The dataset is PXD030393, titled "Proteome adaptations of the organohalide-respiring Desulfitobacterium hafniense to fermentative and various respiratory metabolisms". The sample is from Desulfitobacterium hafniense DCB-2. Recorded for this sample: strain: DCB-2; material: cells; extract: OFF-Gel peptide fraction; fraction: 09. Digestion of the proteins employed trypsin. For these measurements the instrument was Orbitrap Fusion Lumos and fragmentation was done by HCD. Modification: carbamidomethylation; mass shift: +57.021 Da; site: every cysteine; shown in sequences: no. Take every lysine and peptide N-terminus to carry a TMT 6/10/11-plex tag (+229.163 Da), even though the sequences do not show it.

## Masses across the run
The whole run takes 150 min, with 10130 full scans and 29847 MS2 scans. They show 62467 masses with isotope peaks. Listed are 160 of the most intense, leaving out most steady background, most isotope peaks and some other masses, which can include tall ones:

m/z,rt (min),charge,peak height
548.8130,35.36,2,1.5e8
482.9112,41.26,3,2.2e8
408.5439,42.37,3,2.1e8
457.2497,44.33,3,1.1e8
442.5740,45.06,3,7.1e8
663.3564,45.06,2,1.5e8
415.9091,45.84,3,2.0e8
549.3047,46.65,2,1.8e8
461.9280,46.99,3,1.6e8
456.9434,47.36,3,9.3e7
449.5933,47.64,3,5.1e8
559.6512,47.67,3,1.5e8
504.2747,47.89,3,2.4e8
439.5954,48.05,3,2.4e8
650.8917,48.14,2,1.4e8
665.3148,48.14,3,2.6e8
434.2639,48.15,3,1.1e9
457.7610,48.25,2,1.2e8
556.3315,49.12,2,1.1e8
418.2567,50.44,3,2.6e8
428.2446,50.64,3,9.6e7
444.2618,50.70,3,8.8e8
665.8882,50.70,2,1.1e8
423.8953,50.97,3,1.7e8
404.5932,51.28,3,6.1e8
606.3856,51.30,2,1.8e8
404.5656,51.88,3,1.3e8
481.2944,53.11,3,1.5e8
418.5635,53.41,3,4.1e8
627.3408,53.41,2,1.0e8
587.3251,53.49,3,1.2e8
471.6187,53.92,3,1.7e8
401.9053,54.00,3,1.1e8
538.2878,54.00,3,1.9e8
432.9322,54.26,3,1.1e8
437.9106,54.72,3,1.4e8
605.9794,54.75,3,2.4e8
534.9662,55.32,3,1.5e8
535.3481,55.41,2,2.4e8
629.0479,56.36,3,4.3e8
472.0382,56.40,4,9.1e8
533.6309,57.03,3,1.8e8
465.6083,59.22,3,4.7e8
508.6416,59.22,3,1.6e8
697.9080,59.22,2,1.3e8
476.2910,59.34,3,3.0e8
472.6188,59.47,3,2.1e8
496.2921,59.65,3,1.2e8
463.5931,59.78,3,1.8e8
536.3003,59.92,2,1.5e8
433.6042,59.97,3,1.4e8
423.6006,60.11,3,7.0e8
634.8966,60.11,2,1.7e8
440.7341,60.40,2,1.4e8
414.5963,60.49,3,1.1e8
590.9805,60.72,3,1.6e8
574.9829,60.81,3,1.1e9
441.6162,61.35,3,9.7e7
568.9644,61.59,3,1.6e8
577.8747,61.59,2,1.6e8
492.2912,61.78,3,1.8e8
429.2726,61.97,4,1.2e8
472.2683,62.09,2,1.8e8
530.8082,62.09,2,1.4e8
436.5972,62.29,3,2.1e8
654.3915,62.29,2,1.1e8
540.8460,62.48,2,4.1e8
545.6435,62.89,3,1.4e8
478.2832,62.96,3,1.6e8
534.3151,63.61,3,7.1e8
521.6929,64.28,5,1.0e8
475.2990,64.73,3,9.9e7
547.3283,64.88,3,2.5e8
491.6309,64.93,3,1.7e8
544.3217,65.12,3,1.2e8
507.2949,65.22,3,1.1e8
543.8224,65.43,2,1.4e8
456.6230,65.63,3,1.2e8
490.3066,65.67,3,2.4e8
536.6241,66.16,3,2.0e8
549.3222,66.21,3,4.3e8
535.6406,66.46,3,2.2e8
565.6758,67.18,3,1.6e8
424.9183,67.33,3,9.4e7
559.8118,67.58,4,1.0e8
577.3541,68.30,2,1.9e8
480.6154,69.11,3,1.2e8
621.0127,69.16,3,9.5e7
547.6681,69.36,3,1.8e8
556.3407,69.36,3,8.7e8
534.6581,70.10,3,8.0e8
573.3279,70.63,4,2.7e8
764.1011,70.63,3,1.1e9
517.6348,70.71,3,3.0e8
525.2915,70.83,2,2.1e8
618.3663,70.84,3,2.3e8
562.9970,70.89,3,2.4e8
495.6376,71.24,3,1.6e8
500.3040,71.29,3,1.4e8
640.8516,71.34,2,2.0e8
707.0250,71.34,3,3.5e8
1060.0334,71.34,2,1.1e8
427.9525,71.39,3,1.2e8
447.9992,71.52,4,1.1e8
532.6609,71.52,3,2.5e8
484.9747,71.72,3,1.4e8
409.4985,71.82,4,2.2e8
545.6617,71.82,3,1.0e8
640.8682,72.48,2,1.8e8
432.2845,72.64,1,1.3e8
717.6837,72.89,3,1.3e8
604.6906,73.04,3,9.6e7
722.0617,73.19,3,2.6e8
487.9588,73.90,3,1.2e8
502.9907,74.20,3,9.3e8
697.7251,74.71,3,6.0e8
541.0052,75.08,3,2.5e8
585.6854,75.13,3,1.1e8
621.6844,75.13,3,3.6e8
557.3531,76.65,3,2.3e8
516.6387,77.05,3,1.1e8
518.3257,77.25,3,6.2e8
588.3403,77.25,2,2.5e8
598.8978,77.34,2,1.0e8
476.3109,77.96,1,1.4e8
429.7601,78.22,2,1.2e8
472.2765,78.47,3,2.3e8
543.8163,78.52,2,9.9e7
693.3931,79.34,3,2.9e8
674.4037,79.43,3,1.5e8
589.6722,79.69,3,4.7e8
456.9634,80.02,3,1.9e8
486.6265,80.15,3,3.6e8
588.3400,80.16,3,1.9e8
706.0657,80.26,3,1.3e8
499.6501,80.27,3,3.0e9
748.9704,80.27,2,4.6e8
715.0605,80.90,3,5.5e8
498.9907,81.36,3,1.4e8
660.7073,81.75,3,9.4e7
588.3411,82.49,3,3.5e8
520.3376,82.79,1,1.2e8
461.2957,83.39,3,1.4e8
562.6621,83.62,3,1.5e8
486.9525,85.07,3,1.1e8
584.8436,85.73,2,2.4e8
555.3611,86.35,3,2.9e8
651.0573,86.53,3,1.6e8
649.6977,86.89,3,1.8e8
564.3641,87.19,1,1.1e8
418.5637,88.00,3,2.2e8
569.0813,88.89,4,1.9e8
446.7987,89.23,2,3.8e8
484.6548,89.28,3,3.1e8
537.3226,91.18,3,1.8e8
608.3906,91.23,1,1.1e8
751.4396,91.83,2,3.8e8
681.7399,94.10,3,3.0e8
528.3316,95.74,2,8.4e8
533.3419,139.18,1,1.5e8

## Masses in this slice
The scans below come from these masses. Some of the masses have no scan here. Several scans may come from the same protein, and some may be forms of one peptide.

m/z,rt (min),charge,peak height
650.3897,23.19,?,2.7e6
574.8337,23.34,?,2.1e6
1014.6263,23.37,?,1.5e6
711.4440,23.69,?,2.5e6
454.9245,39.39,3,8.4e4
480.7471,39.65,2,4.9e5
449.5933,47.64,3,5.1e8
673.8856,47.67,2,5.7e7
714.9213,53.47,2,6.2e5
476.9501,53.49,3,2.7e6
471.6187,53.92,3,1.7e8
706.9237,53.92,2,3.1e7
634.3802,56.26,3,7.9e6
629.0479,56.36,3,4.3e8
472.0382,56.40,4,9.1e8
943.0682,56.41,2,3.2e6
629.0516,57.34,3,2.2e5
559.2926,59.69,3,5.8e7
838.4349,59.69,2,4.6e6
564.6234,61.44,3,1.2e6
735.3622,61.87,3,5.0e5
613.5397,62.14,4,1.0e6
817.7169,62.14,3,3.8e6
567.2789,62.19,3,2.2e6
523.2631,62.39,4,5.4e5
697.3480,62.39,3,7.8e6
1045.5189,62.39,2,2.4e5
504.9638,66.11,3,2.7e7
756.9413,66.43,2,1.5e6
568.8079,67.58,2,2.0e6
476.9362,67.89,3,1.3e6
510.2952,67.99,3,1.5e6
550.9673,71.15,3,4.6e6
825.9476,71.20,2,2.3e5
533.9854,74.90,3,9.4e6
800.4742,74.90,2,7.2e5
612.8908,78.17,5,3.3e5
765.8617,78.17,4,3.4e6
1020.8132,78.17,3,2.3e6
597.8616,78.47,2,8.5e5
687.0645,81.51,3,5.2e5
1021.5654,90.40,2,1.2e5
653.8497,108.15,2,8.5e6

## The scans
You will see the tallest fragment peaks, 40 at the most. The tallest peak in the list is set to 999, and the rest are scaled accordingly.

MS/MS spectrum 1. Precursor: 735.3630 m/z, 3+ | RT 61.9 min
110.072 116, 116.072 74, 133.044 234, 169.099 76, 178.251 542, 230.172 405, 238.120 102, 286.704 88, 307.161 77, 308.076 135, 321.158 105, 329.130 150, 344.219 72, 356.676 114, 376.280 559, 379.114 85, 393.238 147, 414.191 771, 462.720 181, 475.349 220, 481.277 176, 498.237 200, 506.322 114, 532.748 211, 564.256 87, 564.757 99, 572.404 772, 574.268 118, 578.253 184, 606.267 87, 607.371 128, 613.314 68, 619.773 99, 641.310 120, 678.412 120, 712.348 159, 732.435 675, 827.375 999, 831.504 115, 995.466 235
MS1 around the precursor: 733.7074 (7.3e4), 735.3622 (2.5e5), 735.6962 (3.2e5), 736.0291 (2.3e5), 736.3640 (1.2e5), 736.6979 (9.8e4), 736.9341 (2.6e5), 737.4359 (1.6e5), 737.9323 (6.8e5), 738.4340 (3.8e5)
Proposed peptide: NHCADPACM(ox)AVCPVK
Reliability: firm
Peak assignments:
827.375 b5
572.404 y3
414.191 b5²⁺
732.435 y4
376.280 y1
230.172 cleaved tag
995.466 b7
133.044 imm(C(cam))
475.349 y2
498.237 b7²⁺
578.253 b8²⁺
462.720 b6²⁺
481.277 b2
712.348 b4
329.130 int. PAC
308.076 int. CM(ox)
641.310 b3
110.072 imm(H)
831.504 y5
356.676 b4²⁺
321.158 b3²⁺
286.704 y3²⁺
379.114 int. ACM(ox)
169.099 int. PA
344.219 b1
613.314 a3

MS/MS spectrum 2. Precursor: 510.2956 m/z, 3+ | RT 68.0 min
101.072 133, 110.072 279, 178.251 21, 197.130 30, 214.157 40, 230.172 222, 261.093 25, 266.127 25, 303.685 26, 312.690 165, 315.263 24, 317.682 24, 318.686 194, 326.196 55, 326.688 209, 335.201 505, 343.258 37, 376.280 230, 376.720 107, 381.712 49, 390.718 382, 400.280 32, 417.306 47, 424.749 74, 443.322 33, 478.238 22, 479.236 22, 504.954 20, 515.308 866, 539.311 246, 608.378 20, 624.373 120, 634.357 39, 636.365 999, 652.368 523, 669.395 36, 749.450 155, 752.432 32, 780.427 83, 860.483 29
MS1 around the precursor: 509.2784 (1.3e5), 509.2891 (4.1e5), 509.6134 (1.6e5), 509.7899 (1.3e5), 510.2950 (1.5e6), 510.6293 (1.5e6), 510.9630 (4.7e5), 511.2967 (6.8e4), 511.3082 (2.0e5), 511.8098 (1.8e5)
Proposed peptide: IGDHQLPM(diox)K
Reliability: good
Peak assignments:
636.365 y3
515.308 b3
652.368 b4
390.718 b5²⁺
110.072 imm(H)
539.311 y2
376.280 y1
230.172 cleaved tag
326.688 b4²⁺
318.686 y3²⁺
749.450 y4
101.072 imm(Q)
624.373 a4
780.427 b5
381.712 b5-H2O²⁺
634.357 b4-H2O
343.258 b1
400.280 b2
752.432 a5
860.483 y5-NH3
266.127 int. HQ
261.093 int. PM(diox)
317.682 b4-H2O²⁺
315.263 a1

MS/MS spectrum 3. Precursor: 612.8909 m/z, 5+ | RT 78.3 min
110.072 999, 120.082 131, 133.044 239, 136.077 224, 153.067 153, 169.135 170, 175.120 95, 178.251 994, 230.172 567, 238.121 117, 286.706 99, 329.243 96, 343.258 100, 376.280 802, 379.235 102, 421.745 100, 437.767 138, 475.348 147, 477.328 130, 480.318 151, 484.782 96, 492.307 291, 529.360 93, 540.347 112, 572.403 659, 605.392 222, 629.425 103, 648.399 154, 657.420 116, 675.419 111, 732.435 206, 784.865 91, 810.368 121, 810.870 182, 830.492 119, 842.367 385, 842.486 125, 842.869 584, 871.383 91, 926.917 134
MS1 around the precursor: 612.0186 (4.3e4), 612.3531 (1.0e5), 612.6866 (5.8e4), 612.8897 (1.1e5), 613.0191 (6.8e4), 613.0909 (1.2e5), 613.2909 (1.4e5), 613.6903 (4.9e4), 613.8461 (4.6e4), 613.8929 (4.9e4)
Relative to scan 1, this peptide measures about 856.35 Da heavier. Recurring here: scan 1's y1, y2, y3, y3²⁺ and y4. Moved by the same mass, divided by the ion's charge: that scan's b5²⁺ to 842.367 (b12²⁺ here).
Proposed peptide: VYLSM(ox)SCNHCADPACM(ox)AVCPVK
Reliability: good
Peak assignments:
110.072 imm(H)
376.280 y1
572.403 y3
842.869 b12²⁺ isotope
230.172 cleaved tag
842.367 b12²⁺
492.307 b2
133.044 imm(C(cam))
136.077 imm(Y)
605.392 b3
732.435 y4
475.348 y2
286.706 y3²⁺
329.243 b1

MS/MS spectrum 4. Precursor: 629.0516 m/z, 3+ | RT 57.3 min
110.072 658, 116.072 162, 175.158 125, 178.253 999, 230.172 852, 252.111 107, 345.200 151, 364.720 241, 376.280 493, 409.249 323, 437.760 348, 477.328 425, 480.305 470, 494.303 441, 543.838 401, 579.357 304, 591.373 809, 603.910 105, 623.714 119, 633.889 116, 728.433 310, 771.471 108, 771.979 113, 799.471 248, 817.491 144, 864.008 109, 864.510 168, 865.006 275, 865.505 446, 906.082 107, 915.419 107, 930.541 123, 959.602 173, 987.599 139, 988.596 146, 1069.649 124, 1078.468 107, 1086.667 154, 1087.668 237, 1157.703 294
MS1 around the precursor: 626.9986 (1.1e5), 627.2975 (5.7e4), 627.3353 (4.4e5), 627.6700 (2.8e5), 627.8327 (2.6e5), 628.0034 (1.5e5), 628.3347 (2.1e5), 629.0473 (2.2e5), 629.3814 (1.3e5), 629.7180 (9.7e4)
Proposed peptide: DKDGIVAHNTK
Reliability: good
Peak assignments:
230.172 cleaved tag
591.373 y3
110.072 imm(H)
376.280 y1
494.303 b5²⁺
477.328 y2
543.838 b6²⁺
437.760 b4²⁺
409.249 b3²⁺
728.433 y4
579.357 b7²⁺
1157.703 b7
799.471 y5
364.720 y4²⁺
959.602 a5
1086.667 b6
345.200 b1
988.596 b5 isotope
817.491 b3
987.599 b5
1069.649 b6-NH3
252.111 int. HN

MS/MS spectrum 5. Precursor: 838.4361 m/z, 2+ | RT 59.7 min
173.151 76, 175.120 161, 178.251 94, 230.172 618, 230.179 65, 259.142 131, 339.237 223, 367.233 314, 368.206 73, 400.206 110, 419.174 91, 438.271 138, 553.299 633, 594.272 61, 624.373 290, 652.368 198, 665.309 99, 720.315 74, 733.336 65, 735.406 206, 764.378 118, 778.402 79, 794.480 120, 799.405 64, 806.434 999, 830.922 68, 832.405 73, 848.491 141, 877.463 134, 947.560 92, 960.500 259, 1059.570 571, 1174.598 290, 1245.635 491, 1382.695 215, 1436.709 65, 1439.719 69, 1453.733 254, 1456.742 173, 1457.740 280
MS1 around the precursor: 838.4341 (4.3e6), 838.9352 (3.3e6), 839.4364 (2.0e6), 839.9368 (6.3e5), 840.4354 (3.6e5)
Proposed peptide: HADVM(ox)IVAGTCTR
Reliability: firm
Peak assignments:
806.434 precursor-CH4SO²⁺
553.299 b3
230.172 cleaved tag
1059.570 y10-CH4SO
1245.635 y12-CH4SO
367.233 b1
624.373 a4
1174.598 y11-CH4SO
960.500 y9-CH4SO
339.237 a1
1382.695 b11-H2O
735.406 b5-CH4SO
652.368 b4
175.120 y1
848.491 b6-CH4SO
438.271 b2
877.463 y8
259.142 y2-NH3
764.378 y7
665.309 y6
947.560 b7-CH4SO
419.174 y3-NH3
799.405 b5
594.272 y5

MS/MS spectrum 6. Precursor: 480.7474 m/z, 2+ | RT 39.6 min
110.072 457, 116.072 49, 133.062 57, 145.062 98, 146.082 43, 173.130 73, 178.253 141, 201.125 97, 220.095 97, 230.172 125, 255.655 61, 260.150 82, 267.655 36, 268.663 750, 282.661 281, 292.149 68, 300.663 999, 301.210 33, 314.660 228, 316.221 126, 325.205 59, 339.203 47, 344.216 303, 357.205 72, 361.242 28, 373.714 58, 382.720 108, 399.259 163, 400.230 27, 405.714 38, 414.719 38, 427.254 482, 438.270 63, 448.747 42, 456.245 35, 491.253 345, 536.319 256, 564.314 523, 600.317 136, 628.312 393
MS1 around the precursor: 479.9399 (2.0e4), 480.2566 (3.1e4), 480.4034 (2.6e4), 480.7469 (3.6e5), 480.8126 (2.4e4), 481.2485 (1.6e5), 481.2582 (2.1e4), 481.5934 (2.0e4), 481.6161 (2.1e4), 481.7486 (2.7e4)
Proposed peptide: NM(ox)HLSGG
Reliability: firm
Peak assignments:
564.314 b3-CH4SO
427.254 b2-CH4SO
110.072 imm(H)
628.312 b3
491.253 b2
344.216 b1
600.317 a3
316.221 a1
230.172 cleaved tag
220.095 y3
133.062 y2
448.747 precursor-CH4SO²⁺
414.719 b5²⁺
405.714 b5-H2O²⁺

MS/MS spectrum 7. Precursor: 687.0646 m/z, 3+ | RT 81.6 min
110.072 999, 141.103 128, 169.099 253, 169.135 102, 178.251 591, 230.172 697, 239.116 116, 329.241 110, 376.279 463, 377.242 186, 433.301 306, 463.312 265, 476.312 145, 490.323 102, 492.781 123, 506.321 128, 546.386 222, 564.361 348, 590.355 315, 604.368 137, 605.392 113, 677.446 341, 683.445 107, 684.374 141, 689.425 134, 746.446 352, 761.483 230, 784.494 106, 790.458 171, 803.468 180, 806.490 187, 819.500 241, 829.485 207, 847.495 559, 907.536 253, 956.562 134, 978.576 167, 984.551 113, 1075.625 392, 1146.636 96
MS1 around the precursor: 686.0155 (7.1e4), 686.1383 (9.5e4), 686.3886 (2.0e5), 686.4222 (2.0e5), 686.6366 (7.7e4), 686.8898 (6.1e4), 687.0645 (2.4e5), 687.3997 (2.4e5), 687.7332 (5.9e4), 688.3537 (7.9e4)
Proposed peptide: FVNVGTHPATELTSK
Reliability: firm
Peak assignments:
110.072 imm(H)
230.172 cleaved tag
847.495 b6
376.279 y1
1075.625 y8
746.446 b5
564.361 y3
677.446 y4
590.355 b3
463.312 y2
169.099 int. PA
907.536 y6
819.500 a6
829.485 b6-H2O
806.490 y5
377.242 b1
978.576 y7
476.312 b2
689.425 b4
956.562 a7
141.103 int. PA-CO
492.781 b7²⁺
239.116 int. TH
984.551 b7

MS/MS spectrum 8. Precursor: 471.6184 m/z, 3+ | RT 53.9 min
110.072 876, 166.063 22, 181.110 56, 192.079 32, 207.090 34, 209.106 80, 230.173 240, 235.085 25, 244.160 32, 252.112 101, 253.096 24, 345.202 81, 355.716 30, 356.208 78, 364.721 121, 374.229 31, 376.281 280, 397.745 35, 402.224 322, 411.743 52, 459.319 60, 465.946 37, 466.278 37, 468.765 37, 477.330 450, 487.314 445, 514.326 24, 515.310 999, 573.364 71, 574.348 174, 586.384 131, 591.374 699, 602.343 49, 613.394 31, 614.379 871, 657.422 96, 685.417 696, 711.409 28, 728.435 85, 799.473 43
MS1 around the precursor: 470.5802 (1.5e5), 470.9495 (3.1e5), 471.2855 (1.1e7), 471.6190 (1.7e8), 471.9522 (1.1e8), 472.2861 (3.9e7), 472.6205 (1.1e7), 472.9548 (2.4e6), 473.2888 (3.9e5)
Against scan 4, this peptide measures about 472.30 Da lighter. Shared peaks include that scan's b1, y1, y2, y3, y4, y4²⁺ and y5. Shifted by that mass: that scan's b5 to 515.310 (b3 here), b6 to 614.379 (b4 here), b7 to 685.417 (b5 here).
Proposed peptide: DGIVAHNTK
Reliability: firm
Peak assignments:
515.310 b3
110.072 imm(H)
614.379 b4
591.374 y3
685.417 b5
477.330 y2
487.314 a3
402.224 b2
376.281 y1
230.173 cleaved tag
574.348 y3-NH3
586.384 a4
364.721 y4²⁺
252.112 int. HN
657.422 a5
728.435 y4
345.202 b1
209.106 int. AH
356.208 y4-NH3²⁺
573.364 y3-H2O
459.319 y2-H2O
181.110 int. AH-CO
411.743 b6²⁺
799.473 y5
466.278 precursor-NH3³⁺ isotope
465.946 precursor-NH3³⁺
468.765 b7²⁺
374.229 a2
355.716 y4-H2O²⁺
711.409 y4-NH3

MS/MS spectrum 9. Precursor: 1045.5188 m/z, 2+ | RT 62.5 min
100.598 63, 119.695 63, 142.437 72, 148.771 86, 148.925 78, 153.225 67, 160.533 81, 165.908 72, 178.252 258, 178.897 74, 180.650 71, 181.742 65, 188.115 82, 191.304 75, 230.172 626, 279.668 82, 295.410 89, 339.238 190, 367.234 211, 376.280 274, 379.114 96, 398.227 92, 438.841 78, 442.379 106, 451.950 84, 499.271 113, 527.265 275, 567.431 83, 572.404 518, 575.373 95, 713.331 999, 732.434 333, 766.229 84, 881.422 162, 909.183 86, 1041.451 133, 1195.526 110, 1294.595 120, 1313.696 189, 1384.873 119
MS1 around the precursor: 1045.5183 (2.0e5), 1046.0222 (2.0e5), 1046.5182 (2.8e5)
Compared with scan 1, the neutral mass is about 114.04 Da lighter. The peaks in common include scan 1's y1, y3 and y4. Shifted by that mass: that scan's b2 to 367.234 (b1 here), b3 to 527.265 (b2 here), b5 to 713.331 (b4 here), b7 to 881.422 (b6 here).
Proposed peptide: HCADPACM(ox)AVCPVK
Reliability: firm
Peak assignments:
713.331 b4
230.172 cleaved tag
572.404 y3
732.434 y4
527.265 b2
376.280 y1
367.234 b1
339.238 a1
1313.696 y10-CH4SO
881.422 b6
1041.451 b7
1294.595 b10-CH4SO
499.271 a2
1195.526 b9-CH4SO
379.114 int. ACM(ox)

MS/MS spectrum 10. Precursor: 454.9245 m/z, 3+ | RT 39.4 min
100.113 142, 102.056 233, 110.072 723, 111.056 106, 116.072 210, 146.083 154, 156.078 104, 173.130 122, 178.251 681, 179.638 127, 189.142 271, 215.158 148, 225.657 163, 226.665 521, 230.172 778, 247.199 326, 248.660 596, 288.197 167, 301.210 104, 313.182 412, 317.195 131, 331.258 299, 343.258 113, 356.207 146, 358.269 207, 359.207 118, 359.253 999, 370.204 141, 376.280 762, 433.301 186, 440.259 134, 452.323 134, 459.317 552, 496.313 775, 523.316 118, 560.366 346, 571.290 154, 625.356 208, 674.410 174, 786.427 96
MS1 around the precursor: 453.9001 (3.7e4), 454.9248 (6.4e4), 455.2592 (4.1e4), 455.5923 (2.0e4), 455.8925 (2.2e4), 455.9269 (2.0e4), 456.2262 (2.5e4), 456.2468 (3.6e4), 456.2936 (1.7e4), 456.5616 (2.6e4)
Proposed peptide: IH(ox)ENTM(ox)K
Reliability: fair
Peak assignments:
359.253 y1-NH3
230.172 cleaved tag
496.313 b2
376.280 y1
110.072 imm(H)
248.660 b2²⁺
459.317 y2-CH4SO
313.182 b3²⁺
560.366 y3-CH4SO
102.056 imm(E)
625.356 b3
358.269 y1-H2O
674.410 y4-CH4SO
370.204 b4²⁺
523.316 y2
343.258 b1

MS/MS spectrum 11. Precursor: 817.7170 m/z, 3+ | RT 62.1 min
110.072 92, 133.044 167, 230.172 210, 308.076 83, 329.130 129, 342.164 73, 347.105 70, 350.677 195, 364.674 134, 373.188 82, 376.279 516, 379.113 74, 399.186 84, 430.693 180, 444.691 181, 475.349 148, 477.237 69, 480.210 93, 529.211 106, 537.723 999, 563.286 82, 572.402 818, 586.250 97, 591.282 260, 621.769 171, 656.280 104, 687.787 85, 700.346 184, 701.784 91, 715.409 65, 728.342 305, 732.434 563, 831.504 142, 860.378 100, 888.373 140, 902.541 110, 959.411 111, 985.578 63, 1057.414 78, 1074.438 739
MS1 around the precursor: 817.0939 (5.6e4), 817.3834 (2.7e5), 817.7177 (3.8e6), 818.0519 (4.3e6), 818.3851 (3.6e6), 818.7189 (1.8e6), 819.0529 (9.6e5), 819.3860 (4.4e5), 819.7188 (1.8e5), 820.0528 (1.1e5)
Compared with scan 1, the neutral mass is about 247.06 Da heavier. Recurring here: that scan's y1, y2, y3, y4 and y5. Shifted by that mass, divided by the ion's charge: scan 1's b1 to 591.282 (b3 here), b2 to 728.342 (b4 here), b3 to 888.373 (b5 here), b3²⁺ to 444.691 (b5²⁺ here), b4 to 959.411 (b6 here).
Proposed peptide: SCNHCADPACM(ox)AVCPVK
Reliability: firm
Peak assignments:
537.723 b7²⁺
572.402 y3
1074.438 b7
732.434 y4
376.279 y1
728.342 b4
591.282 b3
230.172 cleaved tag
700.346 a4
444.691 b5²⁺
621.769 b9²⁺
133.044 imm(C(cam))
475.349 y2
831.504 y5
888.373 b5
364.674 b4²⁺
329.130 int. PAC
959.411 b6
902.541 y6
529.211 b7-NH3²⁺
860.378 a5
586.250 b8²⁺
480.210 b6²⁺
110.072 imm(H)
701.784 b10²⁺
308.076 int. CM(ox)
563.286 a3
1057.414 b7-NH3
379.113 int. ACM(ox)
347.105 int. CAD
477.237 b2
715.409 y4-NH3
985.578 y7-CH4SO

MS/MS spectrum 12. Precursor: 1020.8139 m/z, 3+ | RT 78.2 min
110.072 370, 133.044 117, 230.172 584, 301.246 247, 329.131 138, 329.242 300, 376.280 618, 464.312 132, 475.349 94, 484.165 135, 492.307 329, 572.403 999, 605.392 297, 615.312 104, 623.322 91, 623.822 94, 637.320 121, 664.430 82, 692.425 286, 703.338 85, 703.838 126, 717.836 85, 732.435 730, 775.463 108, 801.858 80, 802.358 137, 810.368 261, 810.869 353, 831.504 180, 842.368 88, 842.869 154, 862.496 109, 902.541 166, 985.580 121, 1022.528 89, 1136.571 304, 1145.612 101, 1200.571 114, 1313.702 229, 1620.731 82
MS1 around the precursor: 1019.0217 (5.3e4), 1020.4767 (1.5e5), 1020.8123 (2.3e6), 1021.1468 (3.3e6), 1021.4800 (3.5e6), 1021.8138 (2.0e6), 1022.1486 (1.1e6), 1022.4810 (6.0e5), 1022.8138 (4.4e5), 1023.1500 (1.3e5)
The same neutral mass as scan 3, in a different charge state and at about the same time. The peaks in common include that scan's b1, b2, b3, b12²⁺, y1, y2, y3 and y4.
Proposed peptide: VYLSM(ox)SCNHCADPACM(ox)AVCPVK
Reliability: firm
Peak assignments:
572.403 y3
732.435 y4
376.280 y1
230.172 cleaved tag
110.072 imm(H)
492.307 b2
1136.571 b8-CH4SO
329.242 b1
605.392 b3
692.425 b4
301.246 a1
1313.702 y10-CH4SO
831.504 y5
902.541 y6
842.869 b12²⁺ isotope
329.131 int. PAC
484.165 int. HCAD
464.312 a2
985.580 y7-CH4SO
133.044 imm(C(cam))
1200.571 b8
862.496 b6-CH4SO
775.463 b5-CH4SO
1145.612 y8-CH4SO
475.349 y2
1022.528 b7-CH4SO
842.368 b12²⁺
664.430 a4

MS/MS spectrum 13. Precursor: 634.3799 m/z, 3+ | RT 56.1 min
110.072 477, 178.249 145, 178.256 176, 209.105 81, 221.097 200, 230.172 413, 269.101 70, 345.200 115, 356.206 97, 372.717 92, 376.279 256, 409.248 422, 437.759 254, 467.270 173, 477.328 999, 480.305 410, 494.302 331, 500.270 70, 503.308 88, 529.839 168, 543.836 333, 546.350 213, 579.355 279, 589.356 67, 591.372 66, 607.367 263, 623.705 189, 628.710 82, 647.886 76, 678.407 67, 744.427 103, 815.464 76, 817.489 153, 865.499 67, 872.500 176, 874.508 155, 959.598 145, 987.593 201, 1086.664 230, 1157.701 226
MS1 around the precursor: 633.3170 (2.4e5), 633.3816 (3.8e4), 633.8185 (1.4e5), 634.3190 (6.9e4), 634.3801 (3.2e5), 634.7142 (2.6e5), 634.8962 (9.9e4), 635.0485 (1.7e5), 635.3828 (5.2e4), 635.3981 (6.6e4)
Proposed peptide: DKDGIVAH(ox)NTK
Reliability: speculative
Peak assignments:
477.328 y2
110.072 imm(H)
409.248 b3²⁺
230.172 cleaved tag
543.836 b6²⁺
494.302 b5²⁺
579.355 b7²⁺
376.279 y1
437.759 b4²⁺
1086.664 b6
1157.701 b7
987.593 b5
874.508 b4
817.489 b3
959.598 a5
345.200 b1
744.427 y4
372.717 y4²⁺
628.710 precursor-NH3³⁺
815.464 y5
591.372 y3

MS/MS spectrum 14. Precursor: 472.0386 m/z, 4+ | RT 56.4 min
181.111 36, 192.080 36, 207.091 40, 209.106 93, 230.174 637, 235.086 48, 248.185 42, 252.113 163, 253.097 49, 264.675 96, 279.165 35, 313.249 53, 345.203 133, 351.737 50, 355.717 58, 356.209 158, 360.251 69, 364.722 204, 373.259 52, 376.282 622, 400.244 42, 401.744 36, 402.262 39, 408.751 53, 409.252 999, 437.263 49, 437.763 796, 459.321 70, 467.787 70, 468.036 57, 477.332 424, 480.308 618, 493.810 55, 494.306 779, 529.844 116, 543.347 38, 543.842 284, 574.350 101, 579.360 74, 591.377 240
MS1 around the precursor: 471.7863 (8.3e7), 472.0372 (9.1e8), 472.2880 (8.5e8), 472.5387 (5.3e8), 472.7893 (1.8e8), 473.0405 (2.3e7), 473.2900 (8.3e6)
The same neutral mass as scan 4, at another charge. Shared peaks include that scan's b4²⁺, b5²⁺, b6²⁺, b7²⁺, y1, y2, y3 and y4²⁺.
Proposed peptide: DKDGIVAHNTK
Reliability: firm
Peak assignments:
409.252 b3²⁺
437.763 b4²⁺
494.306 b5²⁺
230.174 cleaved tag
376.282 y1
477.332 y2
543.842 b6²⁺
591.377 y3
364.722 y4²⁺
252.113 int. HN
356.209 y4-NH3²⁺
345.203 b1
574.350 y3-NH3
209.106 int. AH
579.360 b7²⁺
459.321 y2-H2O
467.787 precursor-NH3⁴⁺
355.717 y4-H2O²⁺
468.036 precursor-NH3⁴⁺ isotope
351.737 b2²⁺
400.244 b3-H2O²⁺
181.111 int. AH-CO

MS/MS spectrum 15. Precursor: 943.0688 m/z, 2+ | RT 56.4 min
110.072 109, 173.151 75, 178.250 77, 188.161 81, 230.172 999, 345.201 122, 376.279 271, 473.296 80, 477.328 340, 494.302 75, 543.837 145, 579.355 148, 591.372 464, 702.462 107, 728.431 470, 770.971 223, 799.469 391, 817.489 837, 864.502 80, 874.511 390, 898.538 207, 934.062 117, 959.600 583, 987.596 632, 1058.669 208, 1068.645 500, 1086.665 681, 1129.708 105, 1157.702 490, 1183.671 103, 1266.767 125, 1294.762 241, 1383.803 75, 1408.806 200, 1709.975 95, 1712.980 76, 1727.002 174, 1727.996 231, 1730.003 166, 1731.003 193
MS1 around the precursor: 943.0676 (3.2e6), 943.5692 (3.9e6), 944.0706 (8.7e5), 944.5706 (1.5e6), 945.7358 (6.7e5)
The same neutral mass as scan 14, at another charge and at about the same time. The peaks in common include scan 14's b1, b5²⁺, b6²⁺, b7²⁺, y1, y2 and y3.
Proposed peptide: DKDGIVAHNTK
Reliability: firm
Peak assignments:
230.172 cleaved tag
817.489 b3
1086.665 b6
987.596 b5
959.600 a5
1068.645 y8
1157.702 b7
728.431 y4
591.372 y3
799.469 y5
874.511 b4
477.328 y2
376.279 y1
1294.762 b8
770.971 y10²⁺
1058.669 a6
898.538 y6
1408.806 b9
579.355 b7²⁺
543.837 b6²⁺
1266.767 a8
345.201 b1
934.062 precursor-H2O²⁺
110.072 imm(H)
702.462 b2
1129.708 a7
1183.671 y9
473.296 int. KD
494.302 b5²⁺

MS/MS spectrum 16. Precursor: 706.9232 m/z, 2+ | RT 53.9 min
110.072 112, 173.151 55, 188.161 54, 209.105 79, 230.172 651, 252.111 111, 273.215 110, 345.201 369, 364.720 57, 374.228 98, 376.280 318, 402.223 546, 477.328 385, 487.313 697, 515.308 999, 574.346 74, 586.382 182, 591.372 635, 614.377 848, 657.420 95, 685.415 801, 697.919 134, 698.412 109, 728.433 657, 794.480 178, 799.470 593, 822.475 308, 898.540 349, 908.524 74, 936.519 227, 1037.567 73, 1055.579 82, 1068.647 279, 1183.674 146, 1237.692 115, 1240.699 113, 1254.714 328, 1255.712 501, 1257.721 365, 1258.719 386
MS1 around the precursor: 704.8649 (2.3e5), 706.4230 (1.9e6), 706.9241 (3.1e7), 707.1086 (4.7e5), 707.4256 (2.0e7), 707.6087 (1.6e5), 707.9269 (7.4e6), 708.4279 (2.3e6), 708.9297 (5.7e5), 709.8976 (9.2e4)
Same neutral mass as scan 8, at another charge and at about the same time. Shared peaks include that scan's b4, b5, y1, y2, y3, y4, y4²⁺ and y5.
Proposed peptide: DGIVAHNTK
Reliability: firm
Peak assignments:
515.308 b3
614.377 b4
685.415 b5
487.313 a3
728.433 y4
230.172 cleaved tag
591.372 y3
799.470 y5
402.223 b2
477.328 y2
345.201 b1
898.540 y6
376.280 y1
822.475 b6
1068.647 y8
936.519 b7
586.382 a4
794.480 a6
697.919 precursor-H2O²⁺
110.072 imm(H)
252.111 int. HN
698.412 precursor-NH3²⁺
374.228 a2
657.420 a5
209.105 int. AH
908.524 a7
574.346 y3-NH3
1037.567 b8
364.720 y4²⁺

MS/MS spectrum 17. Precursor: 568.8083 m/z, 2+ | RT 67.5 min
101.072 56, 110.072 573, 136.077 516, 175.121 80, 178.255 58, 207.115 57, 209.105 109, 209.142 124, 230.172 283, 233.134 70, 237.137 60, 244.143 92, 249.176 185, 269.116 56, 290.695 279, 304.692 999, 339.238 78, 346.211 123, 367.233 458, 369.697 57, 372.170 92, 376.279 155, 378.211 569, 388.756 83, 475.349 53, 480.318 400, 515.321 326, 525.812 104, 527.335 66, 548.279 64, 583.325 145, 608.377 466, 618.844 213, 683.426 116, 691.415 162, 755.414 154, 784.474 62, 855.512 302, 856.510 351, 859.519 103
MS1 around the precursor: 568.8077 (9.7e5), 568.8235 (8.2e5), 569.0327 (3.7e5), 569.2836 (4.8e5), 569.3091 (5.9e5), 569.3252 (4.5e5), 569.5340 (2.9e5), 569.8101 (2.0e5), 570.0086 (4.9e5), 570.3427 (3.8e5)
Proposed peptide: HLQM(ox)LYS
Reliability: firm
Peak assignments:
110.072 imm(H)
378.211 b4²⁺
136.077 imm(Y)
608.377 b3
367.233 b1
480.318 b2
230.172 cleaved tag
691.415 b4-CH4SO
755.414 b4
339.238 a1
369.697 b4-NH3²⁺
269.116 y2
101.072 imm(Q)

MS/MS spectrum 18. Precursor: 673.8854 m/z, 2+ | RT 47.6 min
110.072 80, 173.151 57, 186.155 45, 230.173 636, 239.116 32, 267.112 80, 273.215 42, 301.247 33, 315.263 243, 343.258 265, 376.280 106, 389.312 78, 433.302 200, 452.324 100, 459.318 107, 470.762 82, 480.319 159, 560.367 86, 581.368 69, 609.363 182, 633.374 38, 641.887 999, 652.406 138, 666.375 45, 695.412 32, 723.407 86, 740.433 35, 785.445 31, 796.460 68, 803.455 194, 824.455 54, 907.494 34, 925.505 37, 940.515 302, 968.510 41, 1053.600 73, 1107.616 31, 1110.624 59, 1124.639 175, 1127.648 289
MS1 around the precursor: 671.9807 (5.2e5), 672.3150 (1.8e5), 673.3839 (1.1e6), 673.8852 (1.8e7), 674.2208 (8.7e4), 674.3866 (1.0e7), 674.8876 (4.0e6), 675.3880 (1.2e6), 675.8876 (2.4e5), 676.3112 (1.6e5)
Proposed peptide: IHENTM(ox)K
Reliability: firm
Peak assignments:
641.887 precursor-CH4SO²⁺
230.173 cleaved tag
940.515 y6-CH4SO
343.258 b1
315.263 a1
803.455 y5-CH4SO
609.363 b3
480.319 b2
459.318 y2-CH4SO
376.280 y1
452.324 a2
560.367 y3-CH4SO
723.407 b4
110.072 imm(H)
581.368 a3
796.460 a5
824.455 b5
907.494 b6-CH4SO
695.412 a4

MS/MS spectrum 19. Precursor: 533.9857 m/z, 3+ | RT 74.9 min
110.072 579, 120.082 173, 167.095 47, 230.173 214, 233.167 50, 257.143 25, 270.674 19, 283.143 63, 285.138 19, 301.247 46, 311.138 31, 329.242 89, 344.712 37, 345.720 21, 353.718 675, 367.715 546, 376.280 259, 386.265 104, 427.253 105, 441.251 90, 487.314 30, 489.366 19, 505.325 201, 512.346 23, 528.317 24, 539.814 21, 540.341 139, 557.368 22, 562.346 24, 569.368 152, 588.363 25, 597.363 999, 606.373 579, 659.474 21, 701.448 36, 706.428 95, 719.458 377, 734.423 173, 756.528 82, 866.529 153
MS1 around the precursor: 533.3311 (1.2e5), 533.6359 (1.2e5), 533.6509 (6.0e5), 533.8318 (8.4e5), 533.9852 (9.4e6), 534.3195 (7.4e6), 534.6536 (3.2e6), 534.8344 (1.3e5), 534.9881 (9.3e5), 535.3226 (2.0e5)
Proposed peptide: VGPGGHFLTQ(deam)K
Reliability: firm
Peak assignments:
597.363 b5
110.072 imm(H)
606.373 y3
367.715 b6²⁺
719.458 y4
376.280 y1
230.173 cleaved tag
505.325 y2
734.423 b6
120.082 imm(F)
866.529 y5
569.368 a5
540.341 b4
386.265 b2
706.428 a6
441.251 b7²⁺
329.242 b1
301.247 a1
701.448 y4-H2O
487.314 y2-H2O
588.363 y3-H2O
257.143 int. HF-CO
512.346 a4
285.138 int. HF

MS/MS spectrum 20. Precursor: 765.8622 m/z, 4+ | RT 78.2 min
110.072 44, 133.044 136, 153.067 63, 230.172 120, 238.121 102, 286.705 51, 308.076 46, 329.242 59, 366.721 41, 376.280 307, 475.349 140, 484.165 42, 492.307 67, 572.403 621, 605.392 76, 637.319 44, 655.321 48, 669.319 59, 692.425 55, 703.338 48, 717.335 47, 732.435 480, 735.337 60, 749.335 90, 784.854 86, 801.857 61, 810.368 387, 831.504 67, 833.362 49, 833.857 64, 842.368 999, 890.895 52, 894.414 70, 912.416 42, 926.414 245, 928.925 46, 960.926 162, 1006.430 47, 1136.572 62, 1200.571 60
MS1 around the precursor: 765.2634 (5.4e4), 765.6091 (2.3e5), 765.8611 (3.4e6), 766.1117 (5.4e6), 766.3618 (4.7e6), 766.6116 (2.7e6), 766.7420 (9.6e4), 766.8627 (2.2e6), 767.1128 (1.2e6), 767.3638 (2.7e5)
The same neutral mass as scan 12, at another charge and at about the same time. Recurring here: that scan's b4, b8, b12²⁺, y1, y2, y3, y4 and y5.
Proposed peptide: VYLSM(ox)SCNHCADPACM(ox)AVCPVK
Reliability: firm
Peak assignments:
842.368 b12²⁺
572.403 y3
732.435 y4
376.280 y1
926.414 b14²⁺
475.349 y2
133.044 imm(C(cam))
230.172 cleaved tag
749.335 b10²⁺
784.854 b11²⁺
605.392 b3
492.307 b2
831.504 y5
833.857 b12-NH3²⁺
1136.572 b8-CH4SO
1200.571 b8
669.319 b9²⁺
329.242 b1
692.425 b4
890.895 b13²⁺
286.705 y3²⁺
833.362 b12-H2O²⁺
1006.430 b15²⁺
308.076 int. CM(ox)
110.072 imm(H)
484.165 int. HCAD
366.721 y4²⁺

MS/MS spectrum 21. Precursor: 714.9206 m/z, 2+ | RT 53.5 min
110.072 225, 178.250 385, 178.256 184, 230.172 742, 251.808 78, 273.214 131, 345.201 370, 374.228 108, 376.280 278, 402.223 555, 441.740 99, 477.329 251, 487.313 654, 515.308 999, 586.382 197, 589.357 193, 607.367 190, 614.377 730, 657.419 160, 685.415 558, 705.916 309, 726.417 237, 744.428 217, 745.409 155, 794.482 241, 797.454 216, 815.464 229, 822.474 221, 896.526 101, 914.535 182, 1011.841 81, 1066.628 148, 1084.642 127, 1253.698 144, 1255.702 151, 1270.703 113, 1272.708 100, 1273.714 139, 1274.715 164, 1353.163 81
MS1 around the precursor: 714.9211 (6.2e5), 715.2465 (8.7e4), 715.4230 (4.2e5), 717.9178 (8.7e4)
Proposed peptide: unknown

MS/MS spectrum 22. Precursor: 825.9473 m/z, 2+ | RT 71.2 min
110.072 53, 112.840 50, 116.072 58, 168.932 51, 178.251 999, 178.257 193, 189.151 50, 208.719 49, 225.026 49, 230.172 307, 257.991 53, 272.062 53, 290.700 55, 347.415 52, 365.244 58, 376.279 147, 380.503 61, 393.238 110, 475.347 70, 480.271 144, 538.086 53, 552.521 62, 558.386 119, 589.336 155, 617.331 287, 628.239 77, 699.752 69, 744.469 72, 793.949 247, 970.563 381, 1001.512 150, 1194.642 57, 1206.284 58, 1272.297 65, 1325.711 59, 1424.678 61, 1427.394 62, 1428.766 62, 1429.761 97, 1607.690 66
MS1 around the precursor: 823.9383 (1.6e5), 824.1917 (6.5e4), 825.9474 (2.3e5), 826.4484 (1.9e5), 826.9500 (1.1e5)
Proposed peptide: YSHPEWM(ox)VK
Reliability: firm
Peak assignments:
970.563 y6-CH4SO
230.172 cleaved tag
617.331 b3
793.949 precursor-CH4SO²⁺
589.336 a3
376.279 y1
480.271 b2
558.386 y3-CH4SO
393.238 b1
744.469 y4-CH4SO
475.347 y2
365.244 a1
110.072 imm(H)

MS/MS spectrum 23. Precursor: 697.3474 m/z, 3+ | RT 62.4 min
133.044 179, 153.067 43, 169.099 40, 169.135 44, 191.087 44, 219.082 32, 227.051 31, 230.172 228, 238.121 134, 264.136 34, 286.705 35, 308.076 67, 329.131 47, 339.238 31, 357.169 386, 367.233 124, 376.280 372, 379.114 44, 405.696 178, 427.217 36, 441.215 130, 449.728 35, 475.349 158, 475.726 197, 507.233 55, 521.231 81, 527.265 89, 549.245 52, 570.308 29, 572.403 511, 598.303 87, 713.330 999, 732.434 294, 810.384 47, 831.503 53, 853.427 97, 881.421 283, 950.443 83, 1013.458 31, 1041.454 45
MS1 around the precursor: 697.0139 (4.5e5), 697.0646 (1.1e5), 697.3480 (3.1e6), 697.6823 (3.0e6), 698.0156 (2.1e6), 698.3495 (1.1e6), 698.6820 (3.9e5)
The same neutral mass as scan 9, at another charge and at about the same time. Recurring here: that scan's b1, b2, b4, b6, b7, y1, y3 and y4.
Proposed peptide: HCADPACM(ox)AVCPVK
Reliability: firm
Peak assignments:
713.330 b4
572.403 y3
357.169 b4²⁺
376.280 y1
732.434 y4
881.421 b6
230.172 cleaved tag
133.044 imm(C(cam))
405.696 b5²⁺
475.349 y2
441.215 b6²⁺
367.233 b1
853.427 a6
527.265 b2
598.303 b3
521.231 b7²⁺
308.076 int. CM(ox)
831.503 y5
810.384 b5
329.131 int. PAC
1041.454 b7
191.087 int. M(ox)A-CO
379.114 int. ACM(ox)
169.099 int. PA
286.705 y3²⁺
264.136 b2²⁺
219.082 int. M(ox)A
1013.458 a7
339.238 a1
570.308 a3

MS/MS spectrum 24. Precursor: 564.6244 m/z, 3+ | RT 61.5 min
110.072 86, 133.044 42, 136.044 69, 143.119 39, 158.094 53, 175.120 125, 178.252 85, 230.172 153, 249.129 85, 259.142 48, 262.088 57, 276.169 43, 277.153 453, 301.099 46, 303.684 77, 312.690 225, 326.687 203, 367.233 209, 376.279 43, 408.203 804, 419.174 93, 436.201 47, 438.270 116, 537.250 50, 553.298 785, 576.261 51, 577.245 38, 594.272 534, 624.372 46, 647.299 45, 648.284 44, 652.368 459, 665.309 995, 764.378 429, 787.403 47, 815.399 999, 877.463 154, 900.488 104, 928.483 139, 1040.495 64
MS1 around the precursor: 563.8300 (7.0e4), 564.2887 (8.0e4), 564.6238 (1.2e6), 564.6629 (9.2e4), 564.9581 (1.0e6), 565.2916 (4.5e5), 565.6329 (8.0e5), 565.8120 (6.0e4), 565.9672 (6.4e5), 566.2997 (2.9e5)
Compared with scan 5, the neutral mass is about 15.99 Da heavier. The peaks in common include that scan's b2, b3, b4, y1, y5, y6, y7 and y8. Moved by the same mass: that scan's b5 to 815.399.
Proposed peptide: HADVM(diox)IVAGTCTR
Reliability: good
Peak assignments:
815.399 b5
665.309 y6
408.203 b5²⁺
553.298 b3
594.272 y5
652.368 b4
277.153 b3²⁺
764.378 y7
367.233 b1
326.687 b4²⁺
877.463 y8
230.172 cleaved tag
928.483 b6
175.120 y1
438.270 b2
900.488 a6
419.174 y3-NH3
110.072 imm(H)
1040.495 y9
262.088 int. TC
158.094 y1-NH3
576.261 y5-H2O
537.250 y4
259.142 y2-NH3
436.201 y3
787.403 a5
624.372 a4
647.299 y6-H2O
648.284 y6-NH3
276.169 y2
133.044 imm(C(cam))
577.245 y5-NH3

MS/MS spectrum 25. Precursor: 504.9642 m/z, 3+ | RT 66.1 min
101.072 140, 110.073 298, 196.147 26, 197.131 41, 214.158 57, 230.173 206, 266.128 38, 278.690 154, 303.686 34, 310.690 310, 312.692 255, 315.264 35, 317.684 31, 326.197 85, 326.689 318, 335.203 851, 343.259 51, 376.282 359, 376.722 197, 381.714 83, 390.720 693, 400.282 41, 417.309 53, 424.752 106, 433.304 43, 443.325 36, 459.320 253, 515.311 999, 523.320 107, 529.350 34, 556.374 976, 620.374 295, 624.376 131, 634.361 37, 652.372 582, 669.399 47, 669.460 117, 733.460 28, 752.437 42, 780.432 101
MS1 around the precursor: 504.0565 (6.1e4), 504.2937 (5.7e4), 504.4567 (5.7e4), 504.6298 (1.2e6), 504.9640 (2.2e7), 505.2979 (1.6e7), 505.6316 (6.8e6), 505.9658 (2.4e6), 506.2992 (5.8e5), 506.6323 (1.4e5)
Compared with scan 2, this peptide measures about 15.99 Da lighter. Recurring here: that scan's b1, b2, b3, b4, b4²⁺, b5, b5²⁺ and y1. Moved by the same mass, divided by the ion's charge: that scan's y2 to 523.320, y3 to 620.374, y3²⁺ to 310.690, y4 to 733.460.
Proposed peptide: IGDHQLPM(ox)K
Reliability: firm
Peak assignments:
515.311 b3
556.374 y3-CH4SO
390.720 b5²⁺
652.372 b4
376.282 y1
326.689 b4²⁺
310.690 y3²⁺
110.073 imm(H)
620.374 y3
459.320 y2-CH4SO
230.173 cleaved tag
278.690 y3-CH4SO²⁺
101.072 imm(Q)
624.376 a4
669.460 y4-CH4SO
523.320 y2
780.432 b5
381.714 b5-H2O²⁺
343.259 b1
752.437 a5
400.282 b2
266.128 int. HQ
634.361 b4-H2O
315.264 a1
317.684 b4-H2O²⁺
733.460 y4

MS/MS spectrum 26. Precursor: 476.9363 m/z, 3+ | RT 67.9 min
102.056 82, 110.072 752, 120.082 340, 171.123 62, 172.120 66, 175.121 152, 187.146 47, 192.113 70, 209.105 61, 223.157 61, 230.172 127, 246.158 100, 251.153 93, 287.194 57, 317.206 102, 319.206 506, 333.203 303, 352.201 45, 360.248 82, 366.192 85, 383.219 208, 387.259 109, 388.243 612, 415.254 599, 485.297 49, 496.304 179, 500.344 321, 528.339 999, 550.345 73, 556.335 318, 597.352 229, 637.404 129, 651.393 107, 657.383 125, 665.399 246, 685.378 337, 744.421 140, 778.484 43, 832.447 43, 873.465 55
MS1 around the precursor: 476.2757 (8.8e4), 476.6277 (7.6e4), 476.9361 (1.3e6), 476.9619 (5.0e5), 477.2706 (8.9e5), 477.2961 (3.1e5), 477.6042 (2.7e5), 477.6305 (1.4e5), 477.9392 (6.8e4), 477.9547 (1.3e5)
Proposed peptide: SAPAEFTLHAR
Reliability: firm
Peak assignments:
528.339 a4
110.072 imm(H)
388.243 b2
120.082 imm(F)
685.378 b5
556.335 b4
597.352 y5
383.219 y3
496.304 y4
175.121 y1
744.421 y6
230.172 cleaved tag
657.383 a5
317.206 b1
246.158 y2
251.153 int. LH
366.192 y3-NH3
360.248 a2
102.056 imm(E)
192.113 y3²⁺
223.157 int. LH-CO
209.105 int. HA
873.465 y7
485.297 b3
352.201 int. TLH
832.447 b6

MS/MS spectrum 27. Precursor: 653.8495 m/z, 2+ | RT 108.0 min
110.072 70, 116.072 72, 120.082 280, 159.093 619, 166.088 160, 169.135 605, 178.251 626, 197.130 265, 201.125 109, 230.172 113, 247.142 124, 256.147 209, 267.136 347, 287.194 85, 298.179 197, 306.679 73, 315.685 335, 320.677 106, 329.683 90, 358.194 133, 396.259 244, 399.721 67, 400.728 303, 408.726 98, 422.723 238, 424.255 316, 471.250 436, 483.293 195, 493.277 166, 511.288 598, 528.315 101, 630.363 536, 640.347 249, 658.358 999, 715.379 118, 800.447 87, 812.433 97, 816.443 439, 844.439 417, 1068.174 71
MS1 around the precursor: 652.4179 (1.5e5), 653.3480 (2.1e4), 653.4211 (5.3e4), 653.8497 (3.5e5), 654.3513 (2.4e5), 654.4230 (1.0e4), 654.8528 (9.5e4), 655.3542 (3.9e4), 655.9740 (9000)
Proposed peptide: GHSFWPVTF
Reliability: firm
Peak assignments:
658.358 b4
159.093 imm(W)
169.135 int. PV-CO
511.288 b3
630.363 a4
816.443 a5
471.250 b6²⁺
844.439 b5
267.136 y2
424.255 b2
120.082 imm(F)
197.130 int. PV
640.347 b4-H2O
396.259 a2
422.723 b5²⁺
298.179 int. PVT
483.293 a3
493.277 b3-H2O
166.088 y1
230.172 cleaved tag
201.125 int. VT
320.677 b4-H2O²⁺
329.683 b4²⁺
287.194 b1
110.072 imm(H)

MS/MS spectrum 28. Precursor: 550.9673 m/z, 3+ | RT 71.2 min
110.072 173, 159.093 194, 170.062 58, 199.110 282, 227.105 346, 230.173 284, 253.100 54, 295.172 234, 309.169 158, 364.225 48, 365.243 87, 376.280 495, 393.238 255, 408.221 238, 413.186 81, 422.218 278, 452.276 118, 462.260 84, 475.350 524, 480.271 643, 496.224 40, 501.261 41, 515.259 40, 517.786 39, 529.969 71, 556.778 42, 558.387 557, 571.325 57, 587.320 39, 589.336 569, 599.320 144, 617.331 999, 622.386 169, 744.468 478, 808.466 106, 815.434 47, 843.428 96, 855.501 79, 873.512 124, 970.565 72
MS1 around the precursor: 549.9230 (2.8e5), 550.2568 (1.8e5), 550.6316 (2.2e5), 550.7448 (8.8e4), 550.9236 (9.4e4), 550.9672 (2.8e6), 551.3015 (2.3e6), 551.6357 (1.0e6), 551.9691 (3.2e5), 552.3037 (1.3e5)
The same neutral mass as scan 22, in a different charge state and at about the same time. The peaks in common include that scan's b1, b2, b3, y1 and y2.
Proposed peptide: YSHPEWM(ox)VK
Reliability: firm
Peak assignments:
617.331 b3
480.271 b2
589.336 a3
558.387 y3-CH4SO
475.350 y2
376.280 y1
744.468 y4-CH4SO
227.105 int. PE
230.173 cleaved tag
199.110 int. PE-CO
422.218 b5²⁺
393.238 b1
159.093 imm(W)
110.072 imm(H)
622.386 y3
309.169 b3²⁺
599.320 b3-H2O
873.512 y5-CH4SO
452.276 a2
808.466 y4
843.428 b5
365.243 a1
462.260 b2-H2O
413.186 int. PEW
970.565 y6-CH4SO
815.434 a5
515.259 b6²⁺
517.786 y6²⁺

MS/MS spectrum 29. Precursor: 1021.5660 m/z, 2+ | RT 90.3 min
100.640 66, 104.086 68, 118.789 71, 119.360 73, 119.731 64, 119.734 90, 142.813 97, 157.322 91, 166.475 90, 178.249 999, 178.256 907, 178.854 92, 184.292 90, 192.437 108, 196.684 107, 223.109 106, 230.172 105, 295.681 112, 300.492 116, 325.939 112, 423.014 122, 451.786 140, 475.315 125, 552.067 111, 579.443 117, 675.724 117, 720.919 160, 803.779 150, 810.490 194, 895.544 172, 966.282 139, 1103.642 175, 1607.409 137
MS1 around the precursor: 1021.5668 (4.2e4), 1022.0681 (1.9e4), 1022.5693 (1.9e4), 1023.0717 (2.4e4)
Proposed peptide: none found

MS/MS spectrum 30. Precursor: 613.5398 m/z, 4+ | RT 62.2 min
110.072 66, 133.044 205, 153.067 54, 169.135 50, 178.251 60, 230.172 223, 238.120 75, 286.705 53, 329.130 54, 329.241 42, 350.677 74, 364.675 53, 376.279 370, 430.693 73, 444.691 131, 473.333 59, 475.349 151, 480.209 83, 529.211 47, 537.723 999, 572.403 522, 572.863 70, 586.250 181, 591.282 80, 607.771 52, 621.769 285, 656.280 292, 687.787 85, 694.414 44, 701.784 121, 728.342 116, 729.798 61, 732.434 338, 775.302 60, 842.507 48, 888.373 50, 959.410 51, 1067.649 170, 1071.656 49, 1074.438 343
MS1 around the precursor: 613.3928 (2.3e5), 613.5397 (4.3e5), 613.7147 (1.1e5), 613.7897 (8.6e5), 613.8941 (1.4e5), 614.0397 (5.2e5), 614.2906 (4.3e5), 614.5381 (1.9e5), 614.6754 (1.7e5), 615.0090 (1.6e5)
The same neutral mass as scan 11, in a different charge state and at about the same time. The peaks in common include scan 11's b7²⁺, b8²⁺, b9²⁺, b10²⁺, y1, y2, y3 and y4.
Proposed peptide: SCNHCADPACM(ox)AVCPVK
Reliability: firm
Peak assignments:
537.723 b7²⁺
572.403 y3
376.279 y1
1074.438 b7
732.434 y4
621.769 b9²⁺
230.172 cleaved tag
133.044 imm(C(cam))
586.250 b8²⁺
475.349 y2
444.691 b5²⁺
701.784 b10²⁺
728.342 b4
480.209 b6²⁺
591.282 b3
110.072 imm(H)
775.302 b11²⁺
329.130 int. PAC
364.675 b4²⁺
286.705 y3²⁺
959.410 b6
888.373 b5
529.211 b7-NH3²⁺

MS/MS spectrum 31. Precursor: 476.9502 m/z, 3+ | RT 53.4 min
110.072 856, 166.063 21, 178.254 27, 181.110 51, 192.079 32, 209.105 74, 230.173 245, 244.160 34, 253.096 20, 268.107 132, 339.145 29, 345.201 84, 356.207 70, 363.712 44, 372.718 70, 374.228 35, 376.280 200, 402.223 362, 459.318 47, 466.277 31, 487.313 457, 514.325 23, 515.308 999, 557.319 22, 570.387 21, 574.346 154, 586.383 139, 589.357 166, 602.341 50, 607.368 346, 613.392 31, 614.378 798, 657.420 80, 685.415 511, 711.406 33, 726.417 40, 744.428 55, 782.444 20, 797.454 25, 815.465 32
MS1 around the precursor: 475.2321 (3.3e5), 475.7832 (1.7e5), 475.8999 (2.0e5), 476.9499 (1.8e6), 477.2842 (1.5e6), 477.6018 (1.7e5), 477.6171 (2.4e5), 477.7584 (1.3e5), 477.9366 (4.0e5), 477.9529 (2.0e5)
Proposed peptide: DGIVAH(ox)NTK
Reliability: tentative
Peak assignments:
515.308 b3
110.072 imm(H)
614.378 b4
685.415 b5
487.313 a3
402.223 b2
230.173 cleaved tag
376.280 y1
574.346 y3-NH3
586.383 a4
268.107 int. H(ox)N
345.201 b1
657.420 a5
372.718 y4²⁺
744.428 y4
459.318 y2-H2O
363.712 y4-H2O²⁺
726.417 y4-H2O
374.228 a2
815.465 y5
339.145 int. AH(ox)N
797.454 y5-H2O

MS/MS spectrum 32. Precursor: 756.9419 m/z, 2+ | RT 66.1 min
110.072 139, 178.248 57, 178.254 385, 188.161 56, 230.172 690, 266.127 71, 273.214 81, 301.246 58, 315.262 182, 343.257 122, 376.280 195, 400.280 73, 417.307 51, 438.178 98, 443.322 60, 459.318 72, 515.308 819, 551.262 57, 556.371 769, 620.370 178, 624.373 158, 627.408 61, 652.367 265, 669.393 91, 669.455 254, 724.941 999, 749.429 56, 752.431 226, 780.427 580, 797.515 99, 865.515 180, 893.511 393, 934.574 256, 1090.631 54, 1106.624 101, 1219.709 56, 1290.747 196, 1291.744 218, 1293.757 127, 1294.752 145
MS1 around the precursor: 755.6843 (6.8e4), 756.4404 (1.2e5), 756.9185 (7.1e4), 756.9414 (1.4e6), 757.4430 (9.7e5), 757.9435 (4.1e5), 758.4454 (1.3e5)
Same neutral mass as scan 25, in a different charge state and at about the same time. The peaks in common include that scan's b1, b2, b3, b4, b5, y1 and y3.
Proposed peptide: IGDHQLPM(ox)K
Reliability: firm
Peak assignments:
724.941 precursor-CH4SO²⁺
515.308 b3
556.371 y3-CH4SO
230.172 cleaved tag
780.427 b5
893.511 b6
652.367 b4
934.574 y6-CH4SO
669.455 y4-CH4SO
752.431 a5
376.280 y1
315.262 a1
865.515 a6
620.370 y3
624.373 a4
110.072 imm(H)
343.257 b1
1106.624 y8-CH4SO
797.515 y5-CH4SO
438.178 int. GDHQ
400.280 b2
459.318 y2-CH4SO

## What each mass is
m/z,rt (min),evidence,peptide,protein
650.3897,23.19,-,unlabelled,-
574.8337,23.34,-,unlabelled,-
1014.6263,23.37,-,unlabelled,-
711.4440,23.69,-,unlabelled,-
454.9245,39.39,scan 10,IH(ox)ENTM(ox)K (uncertain),"mtgB, if the peptide is right"
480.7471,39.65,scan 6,NM(ox)HLSGG,mtgB
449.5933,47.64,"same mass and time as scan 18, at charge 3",IHENTM(ox)K,mtgB
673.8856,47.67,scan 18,IHENTM(ox)K,mtgB
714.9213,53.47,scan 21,unlabelled,-
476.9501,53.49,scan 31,DGIVAH(ox)NTK (only a guess),"4Fe-4S ferredoxin iron-sulfur binding domain protein (B8G2M8), if the peptide is right"
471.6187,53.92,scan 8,DGIVAHNTK,4Fe-4S ferredoxin iron-sulfur binding domain protein (B8G2M8)
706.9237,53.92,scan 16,DGIVAHNTK,4Fe-4S ferredoxin iron-sulfur binding domain protein (B8G2M8)
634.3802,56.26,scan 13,DKDGIVAH(ox)NTK (only a guess),"4Fe-4S ferredoxin iron-sulfur binding domain protein (B8G2M8), if the peptide is right"
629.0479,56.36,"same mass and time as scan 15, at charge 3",DKDGIVAHNTK,4Fe-4S ferredoxin iron-sulfur binding domain protein (B8G2M8)
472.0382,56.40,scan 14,DKDGIVAHNTK,4Fe-4S ferredoxin iron-sulfur binding domain protein (B8G2M8)
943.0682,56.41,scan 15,DKDGIVAHNTK,4Fe-4S ferredoxin iron-sulfur binding domain protein (B8G2M8)
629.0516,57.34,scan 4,DKDGIVAHNTK,4Fe-4S ferredoxin iron-sulfur binding domain protein (B8G2M8)
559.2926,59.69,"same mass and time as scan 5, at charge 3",HADVM(ox)IVAGTCTR,nuoB
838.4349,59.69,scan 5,HADVM(ox)IVAGTCTR,nuoB
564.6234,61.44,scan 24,HADVM(diox)IVAGTCTR,nuoB
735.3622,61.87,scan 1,NHCADPACM(ox)AVCPVK,4Fe-4S ferredoxin iron-sulfur binding domain protein (B8G2M8)
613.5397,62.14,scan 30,SCNHCADPACM(ox)AVCPVK,4Fe-4S ferredoxin iron-sulfur binding domain protein (B8G2M8)
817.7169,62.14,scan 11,SCNHCADPACM(ox)AVCPVK,4Fe-4S ferredoxin iron-sulfur binding domain protein (B8G2M8)
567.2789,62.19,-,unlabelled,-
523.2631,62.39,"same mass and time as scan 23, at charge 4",HCADPACM(ox)AVCPVK,4Fe-4S ferredoxin iron-sulfur binding domain protein (B8G2M8)
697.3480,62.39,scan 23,HCADPACM(ox)AVCPVK,4Fe-4S ferredoxin iron-sulfur binding domain protein (B8G2M8)
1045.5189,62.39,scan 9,HCADPACM(ox)AVCPVK,4Fe-4S ferredoxin iron-sulfur binding domain protein (B8G2M8)
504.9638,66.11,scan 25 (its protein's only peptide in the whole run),IGDHQLPM(ox)K,PSP1 domain protein (B8FY26) (rests on one peptide)
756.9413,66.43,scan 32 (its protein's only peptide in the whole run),IGDHQLPM(ox)K,PSP1 domain protein (B8FY26) (rests on one peptide)
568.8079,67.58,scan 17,HLQM(ox)LYS,mtgB
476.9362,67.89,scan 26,SAPAEFTLHAR,mtgB
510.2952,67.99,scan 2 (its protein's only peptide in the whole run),IGDHQLPM(diox)K,PSP1 domain protein (B8FY26) (rests on one peptide)
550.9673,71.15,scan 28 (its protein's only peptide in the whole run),YSHPEWM(ox)VK,16S rRNA (cytosine(967)-C(5))-methyltransferase (B8FS79) (rests on one peptide)
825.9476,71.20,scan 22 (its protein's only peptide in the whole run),YSHPEWM(ox)VK,16S rRNA (cytosine(967)-C(5))-methyltransferase (B8FS79) (rests on one peptide)
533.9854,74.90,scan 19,VGPGGHFLTQ(deam)K,mtgB
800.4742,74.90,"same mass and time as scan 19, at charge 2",VGPGGHFLTQ(deam)K,mtgB
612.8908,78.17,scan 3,VYLSM(ox)SCNHCADPACM(ox)AVCPVK,4Fe-4S ferredoxin iron-sulfur binding domain protein (B8G2M8)
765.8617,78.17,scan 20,VYLSM(ox)SCNHCADPACM(ox)AVCPVK,4Fe-4S ferredoxin iron-sulfur binding domain protein (B8G2M8)
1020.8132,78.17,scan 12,VYLSM(ox)SCNHCADPACM(ox)AVCPVK,4Fe-4S ferredoxin iron-sulfur binding domain protein (B8G2M8)
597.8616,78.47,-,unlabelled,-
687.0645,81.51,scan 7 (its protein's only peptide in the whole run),FVNVGTHPATELTSK,Uncharacterized protein (B8FYK8) (rests on one peptide)
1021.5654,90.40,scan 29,unlabelled,-
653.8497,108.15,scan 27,GHSFWPVTF,nuoB

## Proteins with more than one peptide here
- Scans 1, 3, 4, 8, 9, 11, 12, 14, 15, 16, 20, 23 and 30: 6 peptides of 4Fe-4S ferredoxin iron-sulfur binding domain protein (Dhaf_3360, B8G2M8). These scans cover residues 95-116 and 122-132 of its 224 residues. Scans 13 and 31 may belong here too.
- Scans 5, 24 and 27: 2 peptides of NADH-quinone oxidoreductase subunit B (nuoB, B8FRK6). These scans cover residues 34-42 and 75-87 of its 173 residues.
- Scans 6, 17, 18, 19 and 26: 5 peptides of Glycine betaine methyltransferase (mtgB, Q24SP7). These scans cover residues 19-25, 68-78, 129-135, 149-155 and 396-406 of its 479 residues. Scan 10 may belong here too.